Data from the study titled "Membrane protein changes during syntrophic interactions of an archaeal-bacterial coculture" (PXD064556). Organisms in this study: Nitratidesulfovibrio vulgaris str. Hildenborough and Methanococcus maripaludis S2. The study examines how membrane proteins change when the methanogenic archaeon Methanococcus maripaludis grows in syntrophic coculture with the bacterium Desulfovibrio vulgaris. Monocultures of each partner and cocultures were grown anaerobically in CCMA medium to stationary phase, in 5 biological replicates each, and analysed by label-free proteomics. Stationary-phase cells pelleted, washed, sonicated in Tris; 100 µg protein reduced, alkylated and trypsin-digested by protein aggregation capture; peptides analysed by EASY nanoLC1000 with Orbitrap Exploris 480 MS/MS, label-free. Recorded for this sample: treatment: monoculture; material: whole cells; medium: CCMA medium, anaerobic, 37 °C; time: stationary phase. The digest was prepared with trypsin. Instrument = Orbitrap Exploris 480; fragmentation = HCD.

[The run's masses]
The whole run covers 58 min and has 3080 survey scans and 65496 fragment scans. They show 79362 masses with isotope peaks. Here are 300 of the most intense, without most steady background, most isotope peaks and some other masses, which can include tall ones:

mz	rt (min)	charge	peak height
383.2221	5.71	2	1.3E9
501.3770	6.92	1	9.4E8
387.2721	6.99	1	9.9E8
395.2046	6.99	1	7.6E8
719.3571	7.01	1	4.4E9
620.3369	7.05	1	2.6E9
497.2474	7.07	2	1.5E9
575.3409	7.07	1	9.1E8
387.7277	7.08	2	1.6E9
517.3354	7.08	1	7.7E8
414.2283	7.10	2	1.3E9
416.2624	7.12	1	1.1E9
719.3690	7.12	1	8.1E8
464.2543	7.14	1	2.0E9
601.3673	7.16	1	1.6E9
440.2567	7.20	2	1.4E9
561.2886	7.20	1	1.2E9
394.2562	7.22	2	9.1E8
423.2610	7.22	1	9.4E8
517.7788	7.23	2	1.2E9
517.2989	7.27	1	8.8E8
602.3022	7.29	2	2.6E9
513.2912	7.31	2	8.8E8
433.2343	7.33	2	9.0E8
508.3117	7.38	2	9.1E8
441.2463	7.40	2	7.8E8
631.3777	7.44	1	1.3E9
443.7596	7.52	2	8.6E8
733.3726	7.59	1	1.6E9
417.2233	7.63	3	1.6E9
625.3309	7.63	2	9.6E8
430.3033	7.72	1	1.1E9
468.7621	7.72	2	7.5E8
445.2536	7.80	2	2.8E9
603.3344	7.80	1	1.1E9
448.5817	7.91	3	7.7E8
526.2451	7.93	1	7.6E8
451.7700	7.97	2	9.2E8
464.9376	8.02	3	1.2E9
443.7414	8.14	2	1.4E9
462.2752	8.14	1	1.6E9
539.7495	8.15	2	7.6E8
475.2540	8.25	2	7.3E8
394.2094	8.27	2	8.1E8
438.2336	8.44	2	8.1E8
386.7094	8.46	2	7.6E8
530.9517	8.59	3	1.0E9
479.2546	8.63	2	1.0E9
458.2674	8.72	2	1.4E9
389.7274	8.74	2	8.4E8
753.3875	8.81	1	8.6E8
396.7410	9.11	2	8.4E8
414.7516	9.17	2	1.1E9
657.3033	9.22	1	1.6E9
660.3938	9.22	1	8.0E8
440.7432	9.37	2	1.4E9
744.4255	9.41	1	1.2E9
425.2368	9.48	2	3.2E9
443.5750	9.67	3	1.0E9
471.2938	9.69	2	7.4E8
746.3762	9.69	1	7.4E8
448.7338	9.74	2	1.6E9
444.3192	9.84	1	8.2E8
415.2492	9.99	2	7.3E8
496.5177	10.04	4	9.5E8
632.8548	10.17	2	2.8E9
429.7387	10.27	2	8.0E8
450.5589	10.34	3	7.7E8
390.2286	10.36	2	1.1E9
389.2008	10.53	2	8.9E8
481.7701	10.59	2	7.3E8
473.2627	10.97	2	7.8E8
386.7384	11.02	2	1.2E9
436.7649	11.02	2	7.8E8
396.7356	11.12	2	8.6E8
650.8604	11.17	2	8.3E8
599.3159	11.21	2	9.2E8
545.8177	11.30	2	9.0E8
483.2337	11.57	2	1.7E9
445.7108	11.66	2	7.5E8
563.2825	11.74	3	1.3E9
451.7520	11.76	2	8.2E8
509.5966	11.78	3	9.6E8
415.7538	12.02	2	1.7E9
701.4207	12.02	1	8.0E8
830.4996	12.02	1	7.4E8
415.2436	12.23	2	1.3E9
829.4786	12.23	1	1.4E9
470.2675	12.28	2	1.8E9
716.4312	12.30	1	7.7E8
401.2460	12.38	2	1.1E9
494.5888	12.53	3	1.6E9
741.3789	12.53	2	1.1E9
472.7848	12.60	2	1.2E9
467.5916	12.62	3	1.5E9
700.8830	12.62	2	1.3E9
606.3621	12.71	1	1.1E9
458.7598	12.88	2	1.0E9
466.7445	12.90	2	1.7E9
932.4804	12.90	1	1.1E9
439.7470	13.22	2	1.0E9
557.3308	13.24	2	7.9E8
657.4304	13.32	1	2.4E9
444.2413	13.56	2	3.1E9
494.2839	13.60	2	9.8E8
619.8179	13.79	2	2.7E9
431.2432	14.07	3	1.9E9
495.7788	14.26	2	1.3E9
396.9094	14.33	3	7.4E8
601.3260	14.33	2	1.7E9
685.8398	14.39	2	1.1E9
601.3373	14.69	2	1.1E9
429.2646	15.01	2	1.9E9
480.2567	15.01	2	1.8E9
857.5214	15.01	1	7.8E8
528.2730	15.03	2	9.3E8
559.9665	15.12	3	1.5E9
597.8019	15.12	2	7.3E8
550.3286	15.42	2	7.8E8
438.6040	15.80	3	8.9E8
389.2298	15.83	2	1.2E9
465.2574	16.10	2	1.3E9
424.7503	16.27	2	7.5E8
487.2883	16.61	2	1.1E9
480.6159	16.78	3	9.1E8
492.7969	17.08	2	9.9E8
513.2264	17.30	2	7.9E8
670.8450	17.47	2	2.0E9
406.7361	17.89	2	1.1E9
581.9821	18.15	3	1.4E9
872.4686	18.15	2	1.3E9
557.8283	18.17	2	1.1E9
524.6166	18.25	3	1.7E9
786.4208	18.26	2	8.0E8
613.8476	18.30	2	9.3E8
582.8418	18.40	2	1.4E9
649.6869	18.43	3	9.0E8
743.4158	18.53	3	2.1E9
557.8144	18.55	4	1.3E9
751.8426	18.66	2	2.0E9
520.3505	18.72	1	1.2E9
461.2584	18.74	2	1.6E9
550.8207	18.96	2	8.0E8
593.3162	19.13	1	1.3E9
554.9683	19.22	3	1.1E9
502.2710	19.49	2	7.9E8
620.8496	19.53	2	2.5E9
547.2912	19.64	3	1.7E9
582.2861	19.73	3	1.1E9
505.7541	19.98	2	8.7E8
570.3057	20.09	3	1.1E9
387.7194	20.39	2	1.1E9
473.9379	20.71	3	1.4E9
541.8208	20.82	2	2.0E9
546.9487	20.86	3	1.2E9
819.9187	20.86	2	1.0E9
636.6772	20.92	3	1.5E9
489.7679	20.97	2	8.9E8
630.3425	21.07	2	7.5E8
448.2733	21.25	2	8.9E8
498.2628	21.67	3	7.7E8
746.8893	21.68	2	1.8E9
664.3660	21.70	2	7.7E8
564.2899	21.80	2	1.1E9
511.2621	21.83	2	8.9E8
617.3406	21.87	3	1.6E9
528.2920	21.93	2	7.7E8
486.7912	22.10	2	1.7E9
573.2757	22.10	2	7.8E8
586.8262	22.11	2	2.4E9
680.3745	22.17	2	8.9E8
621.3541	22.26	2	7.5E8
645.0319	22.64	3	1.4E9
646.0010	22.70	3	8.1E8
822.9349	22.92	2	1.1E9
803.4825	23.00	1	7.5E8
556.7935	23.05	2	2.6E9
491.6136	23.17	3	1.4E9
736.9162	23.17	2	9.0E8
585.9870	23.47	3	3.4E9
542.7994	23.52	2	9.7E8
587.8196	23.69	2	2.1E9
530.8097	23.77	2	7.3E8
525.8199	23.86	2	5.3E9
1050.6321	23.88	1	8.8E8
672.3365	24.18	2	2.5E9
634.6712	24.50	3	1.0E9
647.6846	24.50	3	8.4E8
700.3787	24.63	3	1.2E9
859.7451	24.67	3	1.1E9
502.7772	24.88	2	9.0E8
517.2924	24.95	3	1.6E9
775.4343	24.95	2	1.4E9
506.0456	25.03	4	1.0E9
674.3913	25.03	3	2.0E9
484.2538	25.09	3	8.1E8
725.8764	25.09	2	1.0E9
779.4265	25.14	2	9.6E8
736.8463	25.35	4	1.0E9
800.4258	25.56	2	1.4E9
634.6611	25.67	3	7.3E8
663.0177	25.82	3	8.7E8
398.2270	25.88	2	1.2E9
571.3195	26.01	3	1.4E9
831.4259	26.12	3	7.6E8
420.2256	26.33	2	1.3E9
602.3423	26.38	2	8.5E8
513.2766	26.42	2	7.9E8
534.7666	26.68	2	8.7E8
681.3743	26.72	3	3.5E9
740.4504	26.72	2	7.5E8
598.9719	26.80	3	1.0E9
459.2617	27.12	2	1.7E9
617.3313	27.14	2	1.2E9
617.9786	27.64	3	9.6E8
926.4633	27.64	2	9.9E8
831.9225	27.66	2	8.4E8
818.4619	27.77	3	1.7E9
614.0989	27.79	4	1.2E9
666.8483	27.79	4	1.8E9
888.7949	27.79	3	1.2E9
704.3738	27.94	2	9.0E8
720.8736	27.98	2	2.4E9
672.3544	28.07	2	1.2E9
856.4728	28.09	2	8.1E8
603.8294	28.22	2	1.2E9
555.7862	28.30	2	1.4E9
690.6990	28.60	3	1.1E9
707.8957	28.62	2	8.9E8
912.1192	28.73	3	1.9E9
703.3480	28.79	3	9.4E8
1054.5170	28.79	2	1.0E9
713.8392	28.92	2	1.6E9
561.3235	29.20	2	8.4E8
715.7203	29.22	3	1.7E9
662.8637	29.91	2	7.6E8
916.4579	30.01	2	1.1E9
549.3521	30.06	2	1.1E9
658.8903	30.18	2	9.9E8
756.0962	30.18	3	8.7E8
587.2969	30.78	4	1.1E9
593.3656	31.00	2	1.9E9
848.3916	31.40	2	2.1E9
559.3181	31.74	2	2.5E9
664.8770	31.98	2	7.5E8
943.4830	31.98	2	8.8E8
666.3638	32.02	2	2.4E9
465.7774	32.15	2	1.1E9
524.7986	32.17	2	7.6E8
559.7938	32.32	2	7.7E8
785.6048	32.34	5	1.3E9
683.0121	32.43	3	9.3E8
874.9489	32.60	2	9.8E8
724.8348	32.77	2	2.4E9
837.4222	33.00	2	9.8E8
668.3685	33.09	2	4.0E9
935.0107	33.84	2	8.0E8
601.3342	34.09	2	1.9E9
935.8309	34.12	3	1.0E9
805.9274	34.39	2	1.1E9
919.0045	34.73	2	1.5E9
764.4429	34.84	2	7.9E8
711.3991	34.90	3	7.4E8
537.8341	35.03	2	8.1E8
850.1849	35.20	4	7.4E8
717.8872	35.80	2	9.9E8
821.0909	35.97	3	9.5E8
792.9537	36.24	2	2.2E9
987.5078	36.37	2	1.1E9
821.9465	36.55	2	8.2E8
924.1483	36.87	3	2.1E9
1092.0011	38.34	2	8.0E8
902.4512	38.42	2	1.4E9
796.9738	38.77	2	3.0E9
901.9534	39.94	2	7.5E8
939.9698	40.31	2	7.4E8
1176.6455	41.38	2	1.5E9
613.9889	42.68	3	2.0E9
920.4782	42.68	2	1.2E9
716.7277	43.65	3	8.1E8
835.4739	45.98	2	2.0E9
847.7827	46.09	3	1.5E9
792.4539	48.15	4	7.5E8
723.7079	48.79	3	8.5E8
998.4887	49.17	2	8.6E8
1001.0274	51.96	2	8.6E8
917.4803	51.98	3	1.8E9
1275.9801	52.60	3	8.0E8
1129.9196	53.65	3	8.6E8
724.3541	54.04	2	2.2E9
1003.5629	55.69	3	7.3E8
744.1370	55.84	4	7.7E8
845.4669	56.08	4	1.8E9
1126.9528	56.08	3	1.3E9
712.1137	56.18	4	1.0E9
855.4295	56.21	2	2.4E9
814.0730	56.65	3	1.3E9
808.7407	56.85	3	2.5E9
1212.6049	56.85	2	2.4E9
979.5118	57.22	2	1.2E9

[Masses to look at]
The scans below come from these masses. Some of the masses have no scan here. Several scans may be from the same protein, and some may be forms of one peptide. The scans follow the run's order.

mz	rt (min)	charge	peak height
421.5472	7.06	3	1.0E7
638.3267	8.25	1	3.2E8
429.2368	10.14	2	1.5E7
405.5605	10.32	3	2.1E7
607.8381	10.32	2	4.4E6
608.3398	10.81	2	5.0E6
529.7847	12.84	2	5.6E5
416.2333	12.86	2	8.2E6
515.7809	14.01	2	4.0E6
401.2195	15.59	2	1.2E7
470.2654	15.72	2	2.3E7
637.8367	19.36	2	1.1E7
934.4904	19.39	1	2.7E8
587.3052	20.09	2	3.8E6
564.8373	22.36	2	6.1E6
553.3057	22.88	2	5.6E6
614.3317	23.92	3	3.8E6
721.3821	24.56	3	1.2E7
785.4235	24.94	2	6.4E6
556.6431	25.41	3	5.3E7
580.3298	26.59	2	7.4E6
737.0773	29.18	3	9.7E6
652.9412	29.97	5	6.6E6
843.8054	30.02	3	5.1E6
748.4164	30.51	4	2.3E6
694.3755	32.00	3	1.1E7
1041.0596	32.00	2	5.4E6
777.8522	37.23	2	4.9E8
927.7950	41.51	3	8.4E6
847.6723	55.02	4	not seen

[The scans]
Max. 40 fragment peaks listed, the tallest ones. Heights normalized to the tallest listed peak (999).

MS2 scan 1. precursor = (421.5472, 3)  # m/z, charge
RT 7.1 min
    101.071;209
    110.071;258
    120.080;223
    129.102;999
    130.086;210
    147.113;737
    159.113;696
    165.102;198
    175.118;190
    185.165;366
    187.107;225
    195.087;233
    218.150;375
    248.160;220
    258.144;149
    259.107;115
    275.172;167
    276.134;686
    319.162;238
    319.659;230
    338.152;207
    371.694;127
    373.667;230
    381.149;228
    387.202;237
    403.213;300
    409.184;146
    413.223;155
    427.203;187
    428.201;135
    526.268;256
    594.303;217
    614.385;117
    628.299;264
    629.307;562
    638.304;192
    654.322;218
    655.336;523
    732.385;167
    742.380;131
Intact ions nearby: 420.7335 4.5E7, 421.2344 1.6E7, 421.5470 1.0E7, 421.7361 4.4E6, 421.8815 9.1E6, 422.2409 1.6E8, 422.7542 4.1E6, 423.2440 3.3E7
Matches:
  GHNTHQAAIDAK (confidence 90%)
Protein: Coenzyme F420 hydrogenase subunit alpha (frcA, Q6LZ09)
Explained peaks: immonium Q = 101.071, immonium H = 110.071, y1-H2O = 129.102, y1-NH3 = 130.086, y1 = 147.113, b2 = 195.087, y2 = 218.150, b6^2 = 338.152, b7^2 = 373.667, b8^2 = 409.184, y10-NH3^2 = 526.268, y11-H2O^2 = 594.303

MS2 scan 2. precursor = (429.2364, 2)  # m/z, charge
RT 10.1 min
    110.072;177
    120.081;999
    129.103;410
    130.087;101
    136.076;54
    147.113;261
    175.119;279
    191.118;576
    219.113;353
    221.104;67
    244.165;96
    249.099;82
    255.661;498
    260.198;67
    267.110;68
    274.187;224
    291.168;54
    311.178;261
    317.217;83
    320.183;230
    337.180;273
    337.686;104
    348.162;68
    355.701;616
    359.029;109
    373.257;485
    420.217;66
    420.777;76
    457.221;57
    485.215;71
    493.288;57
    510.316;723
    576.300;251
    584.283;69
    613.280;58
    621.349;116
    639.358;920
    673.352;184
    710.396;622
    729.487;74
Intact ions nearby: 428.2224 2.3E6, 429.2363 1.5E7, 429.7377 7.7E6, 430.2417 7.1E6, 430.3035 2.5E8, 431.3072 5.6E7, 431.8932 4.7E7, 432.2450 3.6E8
Matches:
  FAEHVVR (confidence 99%)
Protein: Coenzyme F420 hydrogenase subunit alpha (frcA, Q6LZ09)
Explained peaks: immonium H = 110.072, immonium F = 120.081, y1 = 175.119, a2 = 191.118, b2 = 219.113, int. EH-H2O = 249.099, y4^2 = 255.661, int. EH = 267.110, y2 = 274.187, y5-H2O^2 = 311.178, y5^2 = 320.183, y6^2 = 355.701, y3 = 373.257, a4 = 457.221, b4 = 485.215, y4-NH3 = 493.288, y4 = 510.316, b5 = 584.283, y5-H2O = 621.349, y5 = 639.358, y6 = 710.396

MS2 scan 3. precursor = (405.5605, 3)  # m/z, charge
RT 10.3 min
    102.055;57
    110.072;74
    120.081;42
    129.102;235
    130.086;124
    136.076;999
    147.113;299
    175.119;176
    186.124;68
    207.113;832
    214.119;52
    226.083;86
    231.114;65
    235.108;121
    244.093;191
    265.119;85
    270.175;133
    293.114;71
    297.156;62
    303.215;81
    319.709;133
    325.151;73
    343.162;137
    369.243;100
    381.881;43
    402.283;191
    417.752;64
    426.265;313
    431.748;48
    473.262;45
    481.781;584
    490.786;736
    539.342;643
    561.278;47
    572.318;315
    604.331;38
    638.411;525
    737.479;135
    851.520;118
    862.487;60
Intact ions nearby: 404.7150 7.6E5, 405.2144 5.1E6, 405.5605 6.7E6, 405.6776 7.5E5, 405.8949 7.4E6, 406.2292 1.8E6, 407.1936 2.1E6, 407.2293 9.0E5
Matches:
  AYENVVHVKR (confidence 99%)
Protein: Coenzyme F420 hydrogenase subunit alpha (frcA, Q6LZ09)
Explained peaks: immonium E = 102.055, immonium H = 110.072, immonium Y = 136.076, y1 = 175.119, int. NV-CO = 186.124, a2 = 207.113, int. NV = 214.119, int. EN-H2O = 226.083, b2 = 235.108, int. EN = 244.093, int. YE-CO = 265.119, y4^2 = 270.175, int. YE = 293.114, y2 = 303.215, y5^2 = 319.709, int. ENV-H2O = 325.151, int. ENV = 343.162, y6^2 = 369.243, y9^3 = 381.881, y3 = 402.283, y7-NH3^2 = 417.752, y7^2 = 426.265, y8-H2O^2 = 481.781, y8^2 = 490.786, y4 = 539.342, y9^2 = 572.318, y5 = 638.411, y6 = 737.479, y7 = 851.520

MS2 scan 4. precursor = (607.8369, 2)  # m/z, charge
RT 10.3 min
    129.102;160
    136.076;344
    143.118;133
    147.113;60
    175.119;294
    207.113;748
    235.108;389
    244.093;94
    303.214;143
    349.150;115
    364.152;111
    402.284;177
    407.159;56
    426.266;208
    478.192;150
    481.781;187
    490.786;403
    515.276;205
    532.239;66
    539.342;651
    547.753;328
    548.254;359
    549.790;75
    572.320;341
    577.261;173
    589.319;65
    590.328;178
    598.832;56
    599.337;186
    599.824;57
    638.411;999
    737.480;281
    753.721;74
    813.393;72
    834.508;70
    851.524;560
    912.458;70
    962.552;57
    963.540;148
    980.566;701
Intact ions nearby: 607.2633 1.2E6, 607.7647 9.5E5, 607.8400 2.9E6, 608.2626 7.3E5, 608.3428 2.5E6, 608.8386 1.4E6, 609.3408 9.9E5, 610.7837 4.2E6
The same neutral mass as scan 3, in a different charge state and at about the same time. Shared peaks include that scan's y3, y4, y5, y6, y7, y7^2, y8^2 and y9^2.
Matches:
  AYENVVHVKR (confidence 99%)
Protein: Coenzyme F420 hydrogenase subunit alpha (frcA, Q6LZ09)
Explained peaks: immonium Y = 136.076, y1 = 175.119, a2 = 207.113, b2 = 235.108, int. EN = 244.093, y2 = 303.214, b3 = 364.152, y3 = 402.284, int. YEN = 407.159, y7^2 = 426.266, b4 = 478.192, y8-H2O^2 = 481.781, y8^2 = 490.786, y4 = 539.342, y9^2 = 572.320, b5 = 577.261, prec-H2O^2 = 598.832, y5 = 638.411, y6 = 737.480, b7 = 813.393, y7 = 851.524, b8 = 912.458, y8-H2O = 962.552, y8-NH3 = 963.540, y8 = 980.566

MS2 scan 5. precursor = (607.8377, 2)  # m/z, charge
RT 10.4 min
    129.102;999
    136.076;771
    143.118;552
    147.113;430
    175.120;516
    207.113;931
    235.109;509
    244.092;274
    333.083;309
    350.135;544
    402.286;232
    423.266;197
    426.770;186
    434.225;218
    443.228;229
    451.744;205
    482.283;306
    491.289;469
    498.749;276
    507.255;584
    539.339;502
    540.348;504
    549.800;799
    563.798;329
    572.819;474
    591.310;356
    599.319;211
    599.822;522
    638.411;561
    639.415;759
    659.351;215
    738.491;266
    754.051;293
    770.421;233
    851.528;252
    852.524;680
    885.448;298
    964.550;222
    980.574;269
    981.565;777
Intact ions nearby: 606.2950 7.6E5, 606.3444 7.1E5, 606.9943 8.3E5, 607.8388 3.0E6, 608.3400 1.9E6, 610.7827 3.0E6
The same neutral mass as scan 3, in a different charge state and at about the same time. Shared peaks include that scan's b2, y1, y3, y4, y5 and y7.
Matches:
  AYENVVHVKR (confidence 99%)
Protein: Coenzyme F420 hydrogenase subunit alpha (frcA, Q6LZ09)
Explained peaks: immonium Y = 136.076, y1 = 175.120, a2 = 207.113, b2 = 235.109, y3 = 402.286, y4 = 539.339, y9-NH3^2 = 563.798, prec-NH3^2 = 599.319, y5 = 638.411, y7 = 851.528, y8 = 980.574

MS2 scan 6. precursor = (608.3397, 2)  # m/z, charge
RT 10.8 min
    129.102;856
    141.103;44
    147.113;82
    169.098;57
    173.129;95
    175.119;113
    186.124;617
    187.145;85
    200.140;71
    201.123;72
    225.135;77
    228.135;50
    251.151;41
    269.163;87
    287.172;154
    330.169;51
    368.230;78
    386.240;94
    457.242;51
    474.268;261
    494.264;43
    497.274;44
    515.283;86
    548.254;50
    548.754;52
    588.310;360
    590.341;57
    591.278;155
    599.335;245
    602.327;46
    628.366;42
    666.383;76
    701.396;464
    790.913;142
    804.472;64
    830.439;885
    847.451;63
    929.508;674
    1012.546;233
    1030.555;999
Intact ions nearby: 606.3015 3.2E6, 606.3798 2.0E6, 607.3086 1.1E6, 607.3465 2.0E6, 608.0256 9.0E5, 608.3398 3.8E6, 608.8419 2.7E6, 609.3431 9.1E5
Matches:
  GKTVEINPTTR (confidence 99%)
Protein: Coenzyme F420 hydrogenase subunit alpha (frcA, Q6LZ09)
Explained peaks: b2-NH3 = 169.098, int. TV-CO = 173.129, y1 = 175.119, b2 = 186.124, int. IN-CO = 200.140, int. TV = 201.123, int. IN = 228.135, b3-H2O = 269.163, b3 = 287.172, int. TVE = 330.169, b4-H2O = 368.230, b4 = 386.240, y4-NH3 = 457.242, y4 = 474.268, b5-H2O = 497.274, b5 = 515.283, y5 = 588.310, prec-H2O^2 = 599.335, b6 = 628.366, y6 = 701.396, y7 = 830.439, y8 = 929.508, y9-H2O = 1012.546, y9 = 1030.555

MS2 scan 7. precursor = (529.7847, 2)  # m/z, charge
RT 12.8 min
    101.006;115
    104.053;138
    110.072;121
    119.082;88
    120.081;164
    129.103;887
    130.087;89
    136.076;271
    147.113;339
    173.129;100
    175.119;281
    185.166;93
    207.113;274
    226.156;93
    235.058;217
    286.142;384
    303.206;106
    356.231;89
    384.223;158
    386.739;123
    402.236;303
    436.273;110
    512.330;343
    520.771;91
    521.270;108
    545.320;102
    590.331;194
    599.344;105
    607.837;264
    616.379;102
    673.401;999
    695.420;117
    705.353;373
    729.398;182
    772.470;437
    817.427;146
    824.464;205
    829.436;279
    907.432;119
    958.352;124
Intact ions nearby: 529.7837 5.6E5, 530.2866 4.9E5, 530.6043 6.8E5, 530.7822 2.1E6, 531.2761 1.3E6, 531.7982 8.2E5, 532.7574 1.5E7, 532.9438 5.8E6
Compared with scan 4, this peptide measures about 156.10 Da lighter. Moved by the same mass: that scan's y2 to 147.113 (y1 here), y7 to 695.420 (y6 here), y8 to 824.464 (y7 here).
Matches:
  AYENVVHVK (confidence 70%)
Protein: Coenzyme F420 hydrogenase subunit alpha (frcA, Q6LZ09), if the peptide is right
Explained peaks: immonium H = 110.072, y1-H2O = 129.103, y1-NH3 = 130.087, immonium Y = 136.076, y1 = 147.113, a2 = 207.113, prec-H2O^2 = 520.771, prec-NH3^2 = 521.270, y6 = 695.420, y7 = 824.464

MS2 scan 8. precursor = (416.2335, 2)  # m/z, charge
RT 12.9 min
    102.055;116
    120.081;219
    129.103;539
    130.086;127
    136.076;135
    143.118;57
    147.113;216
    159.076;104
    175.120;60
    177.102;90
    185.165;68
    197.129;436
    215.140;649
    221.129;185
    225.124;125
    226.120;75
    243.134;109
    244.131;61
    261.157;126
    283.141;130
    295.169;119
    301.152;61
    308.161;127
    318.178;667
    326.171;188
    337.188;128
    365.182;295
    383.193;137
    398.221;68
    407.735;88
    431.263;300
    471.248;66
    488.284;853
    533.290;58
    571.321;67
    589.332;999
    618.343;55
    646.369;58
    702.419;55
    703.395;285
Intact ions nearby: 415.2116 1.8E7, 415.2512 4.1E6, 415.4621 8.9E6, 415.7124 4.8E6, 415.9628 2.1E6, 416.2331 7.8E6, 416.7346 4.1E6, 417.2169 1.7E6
Matches:
  ELTGLGNK (confidence 99%)
Protein: Coenzyme F420 hydrogenase subunit alpha (frcA, Q6LZ09)
Explained peaks: a1 = 102.055, y1-H2O = 129.103, y1-NH3 = 130.086, y1 = 147.113, int. TG = 159.076, a2 = 215.140, b2-H2O = 225.124, b2 = 243.134, y2-NH3 = 244.131, y2 = 261.157, y6^2 = 295.169, y3-NH3 = 301.152, y3 = 318.178, b3-H2O = 326.171, b4-H2O = 383.193, y4 = 431.263, y5 = 488.284, y6-H2O = 571.321, y6 = 589.332, y7 = 702.419

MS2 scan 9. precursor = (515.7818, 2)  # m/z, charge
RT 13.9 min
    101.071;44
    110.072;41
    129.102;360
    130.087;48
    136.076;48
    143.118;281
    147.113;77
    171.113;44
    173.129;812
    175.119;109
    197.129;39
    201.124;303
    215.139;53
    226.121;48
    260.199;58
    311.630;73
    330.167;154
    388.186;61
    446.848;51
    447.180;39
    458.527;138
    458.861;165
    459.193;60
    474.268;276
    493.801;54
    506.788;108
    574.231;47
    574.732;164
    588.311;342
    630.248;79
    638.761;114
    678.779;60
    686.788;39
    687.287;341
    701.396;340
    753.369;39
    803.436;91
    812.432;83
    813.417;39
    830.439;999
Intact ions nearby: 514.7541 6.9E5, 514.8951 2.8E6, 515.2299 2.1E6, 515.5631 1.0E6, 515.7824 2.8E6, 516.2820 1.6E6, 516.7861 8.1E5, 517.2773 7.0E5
Compared with scan 6, this peptide measures about 185.12 Da lighter. Shared peaks include scan 6's y1, y4, y5, y6 and y7. Shifted by that mass: scan 6's b4 to 201.124 (b2 here), b5 to 330.167 (b3 here).
Matches:
  TVEINPTTR (confidence 99%)
Protein: Coenzyme F420 hydrogenase subunit alpha (frcA, Q6LZ09)
Explained peaks: a2 = 173.129, y1 = 175.119, b2 = 201.124, b3 = 330.167, y4 = 474.268, y5 = 588.311, y6 = 701.396, y7-H2O = 812.432, y7-NH3 = 813.417, y7 = 830.439

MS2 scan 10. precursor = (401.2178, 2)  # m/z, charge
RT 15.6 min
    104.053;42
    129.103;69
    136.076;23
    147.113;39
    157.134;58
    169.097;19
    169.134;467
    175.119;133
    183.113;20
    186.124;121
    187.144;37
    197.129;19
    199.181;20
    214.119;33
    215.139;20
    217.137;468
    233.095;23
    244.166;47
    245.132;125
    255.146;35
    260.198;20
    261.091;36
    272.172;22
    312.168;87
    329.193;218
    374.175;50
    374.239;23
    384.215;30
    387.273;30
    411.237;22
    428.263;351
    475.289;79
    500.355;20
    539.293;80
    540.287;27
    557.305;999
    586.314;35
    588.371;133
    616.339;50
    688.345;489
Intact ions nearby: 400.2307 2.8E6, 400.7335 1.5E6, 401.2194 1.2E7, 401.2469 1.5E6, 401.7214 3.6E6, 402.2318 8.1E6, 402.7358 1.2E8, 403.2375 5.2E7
Matches:
  LMEVGPR (confidence 99%)
Protein: Coenzyme F420 hydrogenase subunit alpha (frcA, Q6LZ09)
Explained peaks: immonium M = 104.053, y1 = 175.119, a2 = 217.137, int. ME-CO = 233.095, b2 = 245.132, y2-NH3 = 255.146, int. ME = 261.091, y2 = 272.172, y3-NH3 = 312.168, y3 = 329.193, b3 = 374.175, y4-NH3 = 411.237, y4 = 428.263, y5-H2O = 539.293, y5 = 557.305, y6 = 688.345

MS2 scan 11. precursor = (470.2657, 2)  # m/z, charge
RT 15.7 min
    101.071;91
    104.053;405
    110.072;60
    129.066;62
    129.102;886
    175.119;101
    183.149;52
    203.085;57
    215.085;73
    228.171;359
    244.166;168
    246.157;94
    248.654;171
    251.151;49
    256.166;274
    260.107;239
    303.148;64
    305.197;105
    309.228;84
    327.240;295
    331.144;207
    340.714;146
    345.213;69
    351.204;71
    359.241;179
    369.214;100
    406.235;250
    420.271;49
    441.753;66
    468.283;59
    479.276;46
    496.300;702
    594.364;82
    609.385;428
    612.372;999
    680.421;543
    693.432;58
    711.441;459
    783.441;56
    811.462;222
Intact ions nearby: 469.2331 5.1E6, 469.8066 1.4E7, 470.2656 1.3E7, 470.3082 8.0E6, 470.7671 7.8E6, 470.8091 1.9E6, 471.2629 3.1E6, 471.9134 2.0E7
Matches:
  GAMAIHIAR (confidence 99%)
Protein: Coenzyme F420 hydrogenase subunit alpha (frcA, Q6LZ09)
Explained peaks: a2 = 101.071, immonium M = 104.053, immonium H = 110.072, b2 = 129.066, y1 = 175.119, int. AM = 203.085, y2 = 246.157, y4^2 = 248.654, int. IH = 251.151, b3 = 260.107, a4 = 303.148, y5^2 = 305.197, b4 = 331.144, y6^2 = 340.714, y3 = 359.241, y7^2 = 406.235, y8^2 = 441.753, y4-NH3 = 479.276, y4 = 496.300, y5 = 609.385, y6 = 680.421, y7 = 811.462
Looks chimeric with: VKVPGLTPK, 2+, precursor 469.81. Ions: b2 = 228.171, y2 = 244.166, b3 = 327.240, y3 = 345.213, y6 = 612.372, y7 = 711.441

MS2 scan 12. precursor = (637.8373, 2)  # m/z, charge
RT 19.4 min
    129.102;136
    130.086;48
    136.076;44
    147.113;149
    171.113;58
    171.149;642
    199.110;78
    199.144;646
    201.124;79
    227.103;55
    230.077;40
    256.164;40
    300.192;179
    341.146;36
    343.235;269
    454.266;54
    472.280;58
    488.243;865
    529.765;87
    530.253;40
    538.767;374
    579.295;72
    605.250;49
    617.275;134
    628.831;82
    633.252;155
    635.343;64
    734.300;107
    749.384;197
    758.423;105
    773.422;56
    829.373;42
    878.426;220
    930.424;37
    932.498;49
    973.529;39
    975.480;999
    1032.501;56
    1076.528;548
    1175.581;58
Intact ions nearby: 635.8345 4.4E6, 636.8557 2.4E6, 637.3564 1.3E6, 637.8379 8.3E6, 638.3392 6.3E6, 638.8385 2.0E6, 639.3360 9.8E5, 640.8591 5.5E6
Matches:
  VVTPENYEPVK (confidence 99%)
Protein: Conserved hypothetical archaeal protein (MMP0591, Q6LZN3)
Explained peaks: y1-H2O = 129.102, y1-NH3 = 130.086, immonium Y = 136.076, y1 = 147.113, int. TP-CO = 171.113, a2 = 171.149, int. TP = 199.110, b2 = 199.144, int. VT = 201.124, int. PE = 227.103, b3 = 300.192, int. PEN = 341.146, y3 = 343.235, y4-H2O = 454.266, y4 = 472.280, y8^2 = 488.243, y9-H2O^2 = 529.765, y9-NH3^2 = 530.253, y9^2 = 538.767, y10-H2O^2 = 579.295, prec-H2O^2 = 628.831, int. PENYE = 633.252, y5 = 635.343, y6 = 749.384, y7 = 878.426, y8 = 975.480, y9 = 1076.528

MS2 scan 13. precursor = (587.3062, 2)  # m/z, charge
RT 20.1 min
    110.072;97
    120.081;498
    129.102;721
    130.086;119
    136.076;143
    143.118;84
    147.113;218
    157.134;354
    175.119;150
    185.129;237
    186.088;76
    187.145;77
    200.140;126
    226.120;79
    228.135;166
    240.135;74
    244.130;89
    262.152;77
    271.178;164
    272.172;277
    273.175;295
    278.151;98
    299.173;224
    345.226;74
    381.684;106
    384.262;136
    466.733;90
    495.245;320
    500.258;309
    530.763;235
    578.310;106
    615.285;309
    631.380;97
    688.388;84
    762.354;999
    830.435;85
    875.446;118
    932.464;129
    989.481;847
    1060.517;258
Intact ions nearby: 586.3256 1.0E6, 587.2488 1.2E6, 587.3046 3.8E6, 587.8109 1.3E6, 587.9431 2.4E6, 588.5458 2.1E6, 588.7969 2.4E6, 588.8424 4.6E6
Matches:
  LAGGIFDTHSR (confidence 99%)
Protein: Cobalt-precorrin-5B C(1)-methyltransferase (cbiD, P61988)
Explained peaks: immonium H = 110.072, immonium F = 120.081, a2 = 157.134, y1 = 175.119, b2 = 185.129, int. AGG = 186.088, int. GGI = 228.135, y2 = 262.152, a4 = 271.178, b4 = 299.173, y6^2 = 381.684, y8^2 = 466.733, y9^2 = 495.245, y4 = 500.258, y10^2 = 530.763, y5 = 615.285, y6 = 762.354, y7 = 875.446, y8 = 932.464, y9 = 989.481, y10 = 1060.517

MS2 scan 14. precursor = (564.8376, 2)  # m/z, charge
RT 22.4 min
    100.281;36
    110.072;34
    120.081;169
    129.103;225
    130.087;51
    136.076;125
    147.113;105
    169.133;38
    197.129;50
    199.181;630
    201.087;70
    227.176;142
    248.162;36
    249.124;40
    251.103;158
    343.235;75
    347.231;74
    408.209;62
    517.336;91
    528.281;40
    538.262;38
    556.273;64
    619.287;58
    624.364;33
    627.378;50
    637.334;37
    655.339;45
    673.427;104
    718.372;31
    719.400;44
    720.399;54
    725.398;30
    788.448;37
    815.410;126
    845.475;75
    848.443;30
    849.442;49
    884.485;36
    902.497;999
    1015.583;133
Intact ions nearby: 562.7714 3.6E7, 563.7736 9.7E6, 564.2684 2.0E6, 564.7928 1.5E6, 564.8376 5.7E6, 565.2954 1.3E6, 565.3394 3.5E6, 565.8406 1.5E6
Matches:
  IIGGDGVGIVTK (confidence 99%)
Protein: Cobalt-precorrin-5B C(1)-methyltransferase (cbiD, P61988)
Explained peaks: y1-H2O = 129.103, y1-NH3 = 130.087, y1 = 147.113, a2 = 199.181, b2 = 227.176, y2 = 248.162, y3 = 347.231, y5 = 517.336, y7 = 673.427, y8 = 788.448, y9 = 845.475, y10-H2O = 884.485, y10 = 902.497, y11 = 1015.583

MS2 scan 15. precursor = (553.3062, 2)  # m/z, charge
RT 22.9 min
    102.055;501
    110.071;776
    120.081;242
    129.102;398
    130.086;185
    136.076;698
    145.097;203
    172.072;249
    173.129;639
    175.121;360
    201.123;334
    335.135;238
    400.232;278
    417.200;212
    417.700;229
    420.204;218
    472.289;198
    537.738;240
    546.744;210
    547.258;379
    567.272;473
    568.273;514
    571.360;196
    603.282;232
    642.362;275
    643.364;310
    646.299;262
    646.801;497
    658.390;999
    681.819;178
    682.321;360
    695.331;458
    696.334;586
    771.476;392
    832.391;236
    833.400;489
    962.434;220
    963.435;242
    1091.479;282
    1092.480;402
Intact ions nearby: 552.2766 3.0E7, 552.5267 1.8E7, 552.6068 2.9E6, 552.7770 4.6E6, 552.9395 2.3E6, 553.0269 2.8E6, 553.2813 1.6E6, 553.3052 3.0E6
Matches:
  GNYLSVTPVR (confidence 99%)
Protein: Coenzyme F420 hydrogenase subunit alpha (frcA, Q6LZ09)
Explained peaks: immonium Y = 136.076, b2 = 172.072, y1 = 175.121, b3 = 335.135, y4 = 472.289, y5 = 571.360, y6 = 658.390, y7 = 771.476
Looks chimeric with: KRDLETTASIEEHQFMNR, 4+, precursor 552.03. Ions: b3 = 400.232, y3 = 420.204, y4 = 567.272, b5 = 642.362, y5 = 695.331, y6 = 832.391

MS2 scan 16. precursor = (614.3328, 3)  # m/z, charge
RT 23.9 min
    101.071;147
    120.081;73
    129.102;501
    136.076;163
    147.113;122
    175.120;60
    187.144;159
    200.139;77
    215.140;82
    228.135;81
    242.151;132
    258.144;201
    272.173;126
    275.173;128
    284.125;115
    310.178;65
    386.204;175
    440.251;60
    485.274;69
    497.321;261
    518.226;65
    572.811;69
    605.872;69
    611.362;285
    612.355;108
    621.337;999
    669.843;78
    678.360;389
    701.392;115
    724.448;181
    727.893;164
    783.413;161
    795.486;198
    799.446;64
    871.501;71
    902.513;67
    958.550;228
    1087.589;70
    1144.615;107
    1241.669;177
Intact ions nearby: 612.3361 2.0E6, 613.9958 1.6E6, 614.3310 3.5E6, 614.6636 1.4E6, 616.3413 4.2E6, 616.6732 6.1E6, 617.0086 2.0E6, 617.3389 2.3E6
Matches:
  SGLQVNPGEYAINPKPR isolated at M+1 (confidence 99%)
Protein: Cobalt-precorrin-5B C(1)-methyltransferase (cbiD, P61988)
Explained peaks: immonium Q = 101.071, immonium Y = 136.076, y1 = 175.120, int. QV-CO = 200.139, int. QV = 228.135, int. LQ = 242.151, b3 = 258.144, y2 = 272.173, int. PGE = 284.125, b4 = 386.204, b5 = 485.274, y4 = 497.321, int. PGEYA = 518.226, y10^2 = 572.811, y5 = 611.362, y11^2 = 621.337, y12-NH3^2 = 669.843, y12^2 = 678.360, y6 = 724.448, y13^2 = 727.893, y14-NH3^2 = 783.413, y7 = 795.486, y8 = 958.550, y9 = 1087.589, y10 = 1144.615, y11 = 1241.669

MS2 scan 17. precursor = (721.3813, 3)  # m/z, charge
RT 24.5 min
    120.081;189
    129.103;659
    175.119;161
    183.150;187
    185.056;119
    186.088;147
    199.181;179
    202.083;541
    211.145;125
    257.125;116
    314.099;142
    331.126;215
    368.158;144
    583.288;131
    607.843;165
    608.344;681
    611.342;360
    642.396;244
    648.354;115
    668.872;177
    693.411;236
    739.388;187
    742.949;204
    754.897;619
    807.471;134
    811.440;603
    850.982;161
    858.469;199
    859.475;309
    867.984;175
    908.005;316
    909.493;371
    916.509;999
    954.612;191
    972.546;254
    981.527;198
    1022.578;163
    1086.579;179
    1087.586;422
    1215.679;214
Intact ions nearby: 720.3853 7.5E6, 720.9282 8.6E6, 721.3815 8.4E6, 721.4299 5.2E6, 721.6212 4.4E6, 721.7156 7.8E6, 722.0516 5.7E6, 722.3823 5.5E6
Matches:
  SNEPILGDGEKIGLGVHEAAR (confidence 99%)
Protein: Coenzyme F420 hydrogenase subunit alpha (frcA, Q6LZ09)
Explained peaks: y1 = 175.119, int. PI-CO = 183.150, b2-NH3 = 185.056, b2 = 202.083, int. PI = 211.145, b3-NH3 = 314.099, b3 = 331.126, y18^3 = 611.342, y13^2 = 668.872, y7 = 739.388, y15^2 = 754.897, y16^2 = 811.440, y17-NH3^2 = 859.475, y17^2 = 867.984, y9 = 909.493, y18^2 = 916.509, y10 = 1022.578

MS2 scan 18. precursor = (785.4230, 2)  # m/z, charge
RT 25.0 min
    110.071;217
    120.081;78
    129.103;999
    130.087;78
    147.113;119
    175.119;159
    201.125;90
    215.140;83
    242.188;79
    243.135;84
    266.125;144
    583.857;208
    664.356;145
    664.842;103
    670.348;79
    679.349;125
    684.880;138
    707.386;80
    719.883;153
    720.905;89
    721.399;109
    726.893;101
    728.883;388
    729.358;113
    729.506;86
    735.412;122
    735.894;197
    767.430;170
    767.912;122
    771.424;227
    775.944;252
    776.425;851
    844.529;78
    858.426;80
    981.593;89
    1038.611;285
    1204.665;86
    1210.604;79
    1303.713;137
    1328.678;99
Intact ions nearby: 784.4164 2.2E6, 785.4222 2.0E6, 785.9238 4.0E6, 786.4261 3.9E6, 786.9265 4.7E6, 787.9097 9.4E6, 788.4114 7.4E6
Matches: unassigned

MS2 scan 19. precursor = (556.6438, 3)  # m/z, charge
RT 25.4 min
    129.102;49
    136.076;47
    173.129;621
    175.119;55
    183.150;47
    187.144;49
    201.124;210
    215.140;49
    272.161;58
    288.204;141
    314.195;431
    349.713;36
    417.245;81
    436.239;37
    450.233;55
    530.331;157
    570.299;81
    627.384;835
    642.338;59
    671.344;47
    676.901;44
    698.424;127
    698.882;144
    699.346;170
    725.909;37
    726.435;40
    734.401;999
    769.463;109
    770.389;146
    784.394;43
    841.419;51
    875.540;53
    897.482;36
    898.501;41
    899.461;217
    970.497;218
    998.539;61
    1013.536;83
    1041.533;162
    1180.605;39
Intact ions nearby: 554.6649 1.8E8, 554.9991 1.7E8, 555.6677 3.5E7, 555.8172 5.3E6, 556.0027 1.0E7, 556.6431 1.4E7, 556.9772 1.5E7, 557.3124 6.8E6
Matches: no peptide assigned

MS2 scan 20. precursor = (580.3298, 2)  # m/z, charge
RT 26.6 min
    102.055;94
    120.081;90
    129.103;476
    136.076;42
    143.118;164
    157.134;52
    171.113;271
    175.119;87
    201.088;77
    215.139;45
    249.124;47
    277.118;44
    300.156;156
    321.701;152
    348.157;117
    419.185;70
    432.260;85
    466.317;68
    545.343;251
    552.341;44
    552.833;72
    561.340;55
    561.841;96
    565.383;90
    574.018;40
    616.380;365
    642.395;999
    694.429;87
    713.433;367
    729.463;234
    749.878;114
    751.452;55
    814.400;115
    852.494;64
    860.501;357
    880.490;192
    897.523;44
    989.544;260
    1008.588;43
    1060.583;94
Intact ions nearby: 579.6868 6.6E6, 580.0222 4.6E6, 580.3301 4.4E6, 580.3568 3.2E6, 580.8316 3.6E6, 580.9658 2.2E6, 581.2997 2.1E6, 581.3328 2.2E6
Matches:
  VAEFAPIAVSR (confidence 99%)
Protein: Coenzyme F420 hydrogenase subunit alpha (frcA, Q6LZ09)
Explained peaks: immonium E = 102.055, immonium F = 120.081, a2 = 143.118, b2 = 171.113, y1 = 175.119, int. AE = 201.088, int. EF-CO = 249.124, int. EF = 277.118, b3 = 300.156, y6^2 = 321.701, int. AEF = 348.157, y4 = 432.260, y5 = 545.343, y6 = 642.395, y7 = 713.433, y8 = 860.501, b9-H2O = 880.490, y9 = 989.544, y10 = 1060.583
Looks chimeric with: RLPVVEGEKLAGIVTR, 3+, precursor 579.69. Ions: b4 = 466.317, b5 = 565.383, y6 = 616.380, b6 = 694.429, y7 = 729.463, b7 = 751.452, b9 = 1008.588

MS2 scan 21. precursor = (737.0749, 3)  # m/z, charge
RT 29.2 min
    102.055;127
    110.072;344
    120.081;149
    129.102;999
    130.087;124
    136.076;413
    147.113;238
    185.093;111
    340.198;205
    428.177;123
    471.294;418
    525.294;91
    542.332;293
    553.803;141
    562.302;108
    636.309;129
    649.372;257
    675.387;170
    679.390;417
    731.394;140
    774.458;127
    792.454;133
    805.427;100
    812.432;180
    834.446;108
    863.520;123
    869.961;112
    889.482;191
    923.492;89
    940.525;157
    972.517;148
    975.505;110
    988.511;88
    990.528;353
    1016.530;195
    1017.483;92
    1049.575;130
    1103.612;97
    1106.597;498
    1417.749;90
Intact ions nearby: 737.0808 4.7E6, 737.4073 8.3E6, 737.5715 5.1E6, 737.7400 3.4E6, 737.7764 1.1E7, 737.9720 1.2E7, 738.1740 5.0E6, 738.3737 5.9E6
Matches:
  KTGQFIVDTIGGEAIHAPNIK (confidence 99%)
Protein: Coenzyme F420 hydrogenase subunit alpha (frcA, Q6LZ09)
Explained peaks: immonium E = 102.055, immonium H = 110.072, immonium F = 120.081, y1-H2O = 129.102, y1-NH3 = 130.087, y1 = 147.113, y6^2 = 340.198, y4 = 471.294, y10^2 = 525.294, y5 = 542.332, y11^2 = 553.803, b5 = 562.302, b6 = 675.387, y6 = 679.390, prec-NH3^3 = 731.394, b7 = 774.458, b16^2 = 834.446, y8 = 863.520, b17^2 = 869.961, b8 = 889.482, b9-H2O = 972.517, b19^2 = 975.505, b9 = 990.528, y10 = 1049.575, b10 = 1103.612, y11 = 1106.597, b14 = 1417.749

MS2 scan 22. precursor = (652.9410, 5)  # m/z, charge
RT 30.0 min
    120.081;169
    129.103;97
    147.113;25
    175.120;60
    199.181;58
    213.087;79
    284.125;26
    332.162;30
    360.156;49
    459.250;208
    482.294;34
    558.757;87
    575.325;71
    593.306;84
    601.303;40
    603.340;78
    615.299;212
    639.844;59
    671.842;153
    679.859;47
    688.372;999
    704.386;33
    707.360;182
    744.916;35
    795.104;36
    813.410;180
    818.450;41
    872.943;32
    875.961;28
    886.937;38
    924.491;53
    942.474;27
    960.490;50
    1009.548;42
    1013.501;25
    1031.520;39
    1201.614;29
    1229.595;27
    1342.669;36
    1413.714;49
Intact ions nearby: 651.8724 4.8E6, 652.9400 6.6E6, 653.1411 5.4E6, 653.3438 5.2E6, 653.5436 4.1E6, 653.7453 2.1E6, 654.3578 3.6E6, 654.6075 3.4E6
Matches:
  MHSHPLHEFLIAPDFIPEADRVEYIKR (confidence 90%)
Protein: Coenzyme F420 hydrogenase subunit alpha (frcA, Q6LZ09)
Explained peaks: immonium F = 120.081, y1 = 175.120, int. PD = 213.087, int. APD = 284.125, int. PDF = 360.156, y11^3 = 459.250, y7^2 = 482.294, b9^2 = 558.757, y9^2 = 575.325, b10^2 = 615.299, y10^2 = 639.844, b11^2 = 671.842, y11-NH3^2 = 679.859, y11^2 = 688.372, b12^2 = 707.360, y12^2 = 744.916, y13^2 = 818.450, y14^2 = 875.961, b15^2 = 886.937, y15^2 = 924.491, b10 = 1229.595, b11 = 1342.669, b12 = 1413.714

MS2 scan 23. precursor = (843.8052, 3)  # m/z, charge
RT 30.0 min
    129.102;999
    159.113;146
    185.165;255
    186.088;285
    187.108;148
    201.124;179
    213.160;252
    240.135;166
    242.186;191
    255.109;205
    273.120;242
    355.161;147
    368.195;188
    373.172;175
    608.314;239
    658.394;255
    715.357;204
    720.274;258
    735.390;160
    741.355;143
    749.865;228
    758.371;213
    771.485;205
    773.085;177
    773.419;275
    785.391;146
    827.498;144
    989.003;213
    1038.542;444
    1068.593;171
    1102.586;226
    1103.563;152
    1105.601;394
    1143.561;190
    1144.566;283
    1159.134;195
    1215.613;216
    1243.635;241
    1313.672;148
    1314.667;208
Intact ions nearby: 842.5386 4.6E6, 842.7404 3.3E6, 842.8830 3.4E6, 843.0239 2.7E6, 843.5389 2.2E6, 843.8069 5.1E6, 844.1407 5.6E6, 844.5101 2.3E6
Matches:
  LVLKVDDDGIVEKGNYLSVTPVR (confidence 90%)
Protein: Coenzyme F420 hydrogenase subunit alpha (frcA, Q6LZ09)
Explained peaks: a2 = 185.165, b2 = 213.160, y6 = 658.394, y20^3 = 735.390, y7 = 771.485, y21^3 = 773.085, y21^3 isotope = 773.419, y18^2 = 989.003, y19^2 = 1038.542, b10 = 1068.593, y20^2 = 1102.586, y10 = 1105.601, y21^2 = 1159.134

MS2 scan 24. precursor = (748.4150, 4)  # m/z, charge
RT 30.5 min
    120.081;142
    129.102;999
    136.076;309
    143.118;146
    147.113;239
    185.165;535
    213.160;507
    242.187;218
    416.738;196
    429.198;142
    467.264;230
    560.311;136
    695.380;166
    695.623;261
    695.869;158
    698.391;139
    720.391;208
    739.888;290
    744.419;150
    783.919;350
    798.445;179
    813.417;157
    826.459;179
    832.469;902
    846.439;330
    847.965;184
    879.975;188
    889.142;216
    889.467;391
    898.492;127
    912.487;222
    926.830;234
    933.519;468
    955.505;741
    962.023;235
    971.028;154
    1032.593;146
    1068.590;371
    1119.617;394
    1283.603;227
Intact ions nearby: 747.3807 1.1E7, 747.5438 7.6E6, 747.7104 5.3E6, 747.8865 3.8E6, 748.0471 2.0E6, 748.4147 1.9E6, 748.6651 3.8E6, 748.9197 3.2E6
Against scan 23, this peptide measures about 461.24 Da heavier. Recurring here: that scan's b2 and b10. Moved by the same mass, divided by the ion's charge: that scan's y6 to 1119.617 (y10 here), y20^3 to 889.142 (y24^3 here), y21^3 to 926.830 (y25^3 here).
Matches:
  LVLKVDDDGIVEKGNYLSVTPVRGFEK (confidence 99%)
Protein: Coenzyme F420 hydrogenase subunit alpha (frcA, Q6LZ09)
Explained peaks: immonium F = 120.081, y1-H2O = 129.102, immonium Y = 136.076, y1 = 147.113, a2 = 185.165, b2 = 213.160, int. LK = 242.187, y7^2 = 416.738, y8^2 = 467.264, y10^2 = 560.311, y12^2 = 698.391, b20^3 = 720.391, y14^2 = 783.919, b15^2 = 798.445, y22^3 = 813.417, y7 = 832.469, y23^3 = 846.439, y15^2 = 847.965, b16^2 = 879.975, y24^3 = 889.142, b8 = 898.492, y16^2 = 912.487, y25^3 = 926.830, y8 = 933.519, b9 = 955.505, y17^2 = 962.023, b18-H2O^2 = 971.028, y9 = 1032.593, b10 = 1068.590, y10 = 1119.617

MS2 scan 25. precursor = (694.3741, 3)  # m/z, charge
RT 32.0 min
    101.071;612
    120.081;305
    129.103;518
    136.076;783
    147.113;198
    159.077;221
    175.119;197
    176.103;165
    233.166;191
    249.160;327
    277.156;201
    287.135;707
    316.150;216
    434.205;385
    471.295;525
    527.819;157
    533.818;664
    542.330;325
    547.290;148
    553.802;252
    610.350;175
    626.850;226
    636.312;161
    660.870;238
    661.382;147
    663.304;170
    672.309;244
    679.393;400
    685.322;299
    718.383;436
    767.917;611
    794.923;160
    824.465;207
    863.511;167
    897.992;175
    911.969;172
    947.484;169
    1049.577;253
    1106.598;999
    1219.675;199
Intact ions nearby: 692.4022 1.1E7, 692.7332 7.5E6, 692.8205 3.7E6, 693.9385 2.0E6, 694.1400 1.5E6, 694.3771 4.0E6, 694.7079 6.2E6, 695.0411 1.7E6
Relative to scan 21, the neutral mass is about 128.10 Da lighter. Shared peaks include that scan's y1, y4, y5, y6, y8, y10, y11 and y11^2. Shifted by that mass: scan 21's b5 to 434.205 (b4 here), b6 to 547.290 (b5 here).
Matches:
  TGQFIVDTIGGEAIHAPNIK (confidence 99%)
Protein: Coenzyme F420 hydrogenase subunit alpha (frcA, Q6LZ09)
Explained peaks: immonium Q = 101.071, immonium F = 120.081, y1-H2O = 129.103, y1 = 147.113, b2 = 159.077, b3 = 287.135, int. VDT = 316.150, b4 = 434.205, y4 = 471.295, y5 = 542.330, b5 = 547.290, y11^2 = 553.802, y12^2 = 610.350, y13^2 = 660.870, y6 = 679.393, y14^2 = 718.383, y15^2 = 767.917, y16^2 = 824.465, y8 = 863.511, y17^2 = 897.992, y10 = 1049.577, y11 = 1106.598, y12 = 1219.675

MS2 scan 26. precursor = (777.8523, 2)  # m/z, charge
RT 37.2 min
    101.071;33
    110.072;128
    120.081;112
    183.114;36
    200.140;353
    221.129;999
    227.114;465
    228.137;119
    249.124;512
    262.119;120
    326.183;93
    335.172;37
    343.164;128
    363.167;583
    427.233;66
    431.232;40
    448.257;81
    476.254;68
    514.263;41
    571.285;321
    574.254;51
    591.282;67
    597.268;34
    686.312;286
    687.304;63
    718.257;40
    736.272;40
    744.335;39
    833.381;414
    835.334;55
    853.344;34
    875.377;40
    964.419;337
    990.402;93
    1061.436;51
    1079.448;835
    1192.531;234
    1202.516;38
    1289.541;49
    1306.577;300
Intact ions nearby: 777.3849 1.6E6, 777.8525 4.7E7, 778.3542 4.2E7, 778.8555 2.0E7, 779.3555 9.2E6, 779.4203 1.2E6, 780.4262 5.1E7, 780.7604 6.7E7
Matches: no peptide assigned

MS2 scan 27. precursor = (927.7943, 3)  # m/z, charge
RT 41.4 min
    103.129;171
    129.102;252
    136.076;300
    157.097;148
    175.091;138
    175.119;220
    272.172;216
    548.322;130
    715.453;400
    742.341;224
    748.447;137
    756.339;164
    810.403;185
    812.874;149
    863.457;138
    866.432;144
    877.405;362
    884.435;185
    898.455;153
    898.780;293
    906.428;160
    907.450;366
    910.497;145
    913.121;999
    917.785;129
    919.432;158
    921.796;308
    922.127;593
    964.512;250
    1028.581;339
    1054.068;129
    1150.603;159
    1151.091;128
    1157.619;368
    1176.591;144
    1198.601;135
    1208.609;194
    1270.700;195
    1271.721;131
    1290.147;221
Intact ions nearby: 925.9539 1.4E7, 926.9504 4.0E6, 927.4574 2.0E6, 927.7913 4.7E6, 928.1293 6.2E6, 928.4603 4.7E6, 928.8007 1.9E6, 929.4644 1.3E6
Matches: unidentified

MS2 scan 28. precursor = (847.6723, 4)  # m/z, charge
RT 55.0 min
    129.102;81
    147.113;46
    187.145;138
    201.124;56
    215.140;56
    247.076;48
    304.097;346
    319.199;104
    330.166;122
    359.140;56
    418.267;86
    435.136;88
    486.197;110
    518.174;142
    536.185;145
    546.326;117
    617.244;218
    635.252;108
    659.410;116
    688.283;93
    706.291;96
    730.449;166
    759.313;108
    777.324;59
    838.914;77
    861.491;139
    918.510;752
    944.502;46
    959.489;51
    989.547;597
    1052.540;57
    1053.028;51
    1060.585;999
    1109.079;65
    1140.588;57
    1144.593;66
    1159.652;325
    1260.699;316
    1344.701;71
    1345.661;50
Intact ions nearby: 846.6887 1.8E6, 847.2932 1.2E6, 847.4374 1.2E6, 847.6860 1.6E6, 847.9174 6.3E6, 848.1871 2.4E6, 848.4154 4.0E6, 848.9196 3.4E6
Matches: unassigned
Part of the spectrum fits: DMGMTVAAGMAIQVTAK, 2+, precursor 847.92. Ions: y1 = 147.113, b2 = 247.076, b3 = 304.097, y3 = 319.199, y4 = 418.267, b4 = 435.136, b5 = 536.185, y5 = 546.326, b6 = 635.252, y6 = 659.410, b7 = 706.291, y7 = 730.449, b8 = 777.324, y8 = 861.491, y9 = 918.510, y10 = 989.547, y11 = 1060.585, y12 = 1159.652, y13 = 1260.699

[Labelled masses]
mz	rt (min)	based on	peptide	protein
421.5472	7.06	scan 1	GHNTHQAAIDAK	frcA
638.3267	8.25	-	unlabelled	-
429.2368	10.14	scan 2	FAEHVVR	frcA
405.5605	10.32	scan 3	AYENVVHVKR	frcA
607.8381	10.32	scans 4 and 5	AYENVVHVKR	frcA
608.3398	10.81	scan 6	GKTVEINPTTR	frcA
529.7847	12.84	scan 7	AYENVVHVK (uncertain)	frcA, if the peptide is right
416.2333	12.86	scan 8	ELTGLGNK	frcA
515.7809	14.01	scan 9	TVEINPTTR	frcA
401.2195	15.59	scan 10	LMEVGPR	frcA
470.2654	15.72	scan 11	GAMAIHIAR	frcA
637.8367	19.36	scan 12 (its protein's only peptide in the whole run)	VVTPENYEPVK	Conserved hypothetical archaeal protein (Q6LZN3) (rests on one peptide)
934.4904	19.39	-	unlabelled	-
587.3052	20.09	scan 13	LAGGIFDTHSR	cbiD
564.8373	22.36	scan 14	IIGGDGVGIVTK	cbiD
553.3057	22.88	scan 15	GNYLSVTPVR	frcA
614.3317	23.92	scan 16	SGLQVNPGEYAINPKPR isolated at M+1	cbiD
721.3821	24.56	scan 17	SNEPILGDGEKIGLGVHEAAR	frcA
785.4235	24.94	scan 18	unlabelled	-
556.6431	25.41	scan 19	unlabelled	-
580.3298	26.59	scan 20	VAEFAPIAVSR	frcA
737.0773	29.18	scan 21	KTGQFIVDTIGGEAIHAPNIK	frcA
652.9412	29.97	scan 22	MHSHPLHEFLIAPDFIPEADRVEYIKR	frcA
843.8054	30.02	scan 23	LVLKVDDDGIVEKGNYLSVTPVR	frcA
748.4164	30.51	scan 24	LVLKVDDDGIVEKGNYLSVTPVRGFEK	frcA
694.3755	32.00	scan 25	TGQFIVDTIGGEAIHAPNIK	frcA
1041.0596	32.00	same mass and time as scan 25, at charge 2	TGQFIVDTIGGEAIHAPNIK	frcA
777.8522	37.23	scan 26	unlabelled	-
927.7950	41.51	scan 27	unlabelled	-
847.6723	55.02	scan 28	unlabelled	-

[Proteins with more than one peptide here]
- Scans 1, 2, 3, 4, 5, 6, 8, 9, 10, 11, 15, 17, 20, 21, 22, 23, 24 and 25: 16 peptides of Coenzyme F420 hydrogenase subunit alpha (frcA, Q6LZ09). These scans cover residues 2-12, 19-45, 51-61, 95-129, 135-155, 261-267, 280-298, 314-346 and 376-382 of its 410 residues. Scan 7 may belong here too.
- Scans 13, 14 and 16: 3 peptides of Cobalt-precorrin-5B C(1)-methyltransferase (cbiD, P61988). These scans cover residues 105-133 and 270-280 of its 365 residues.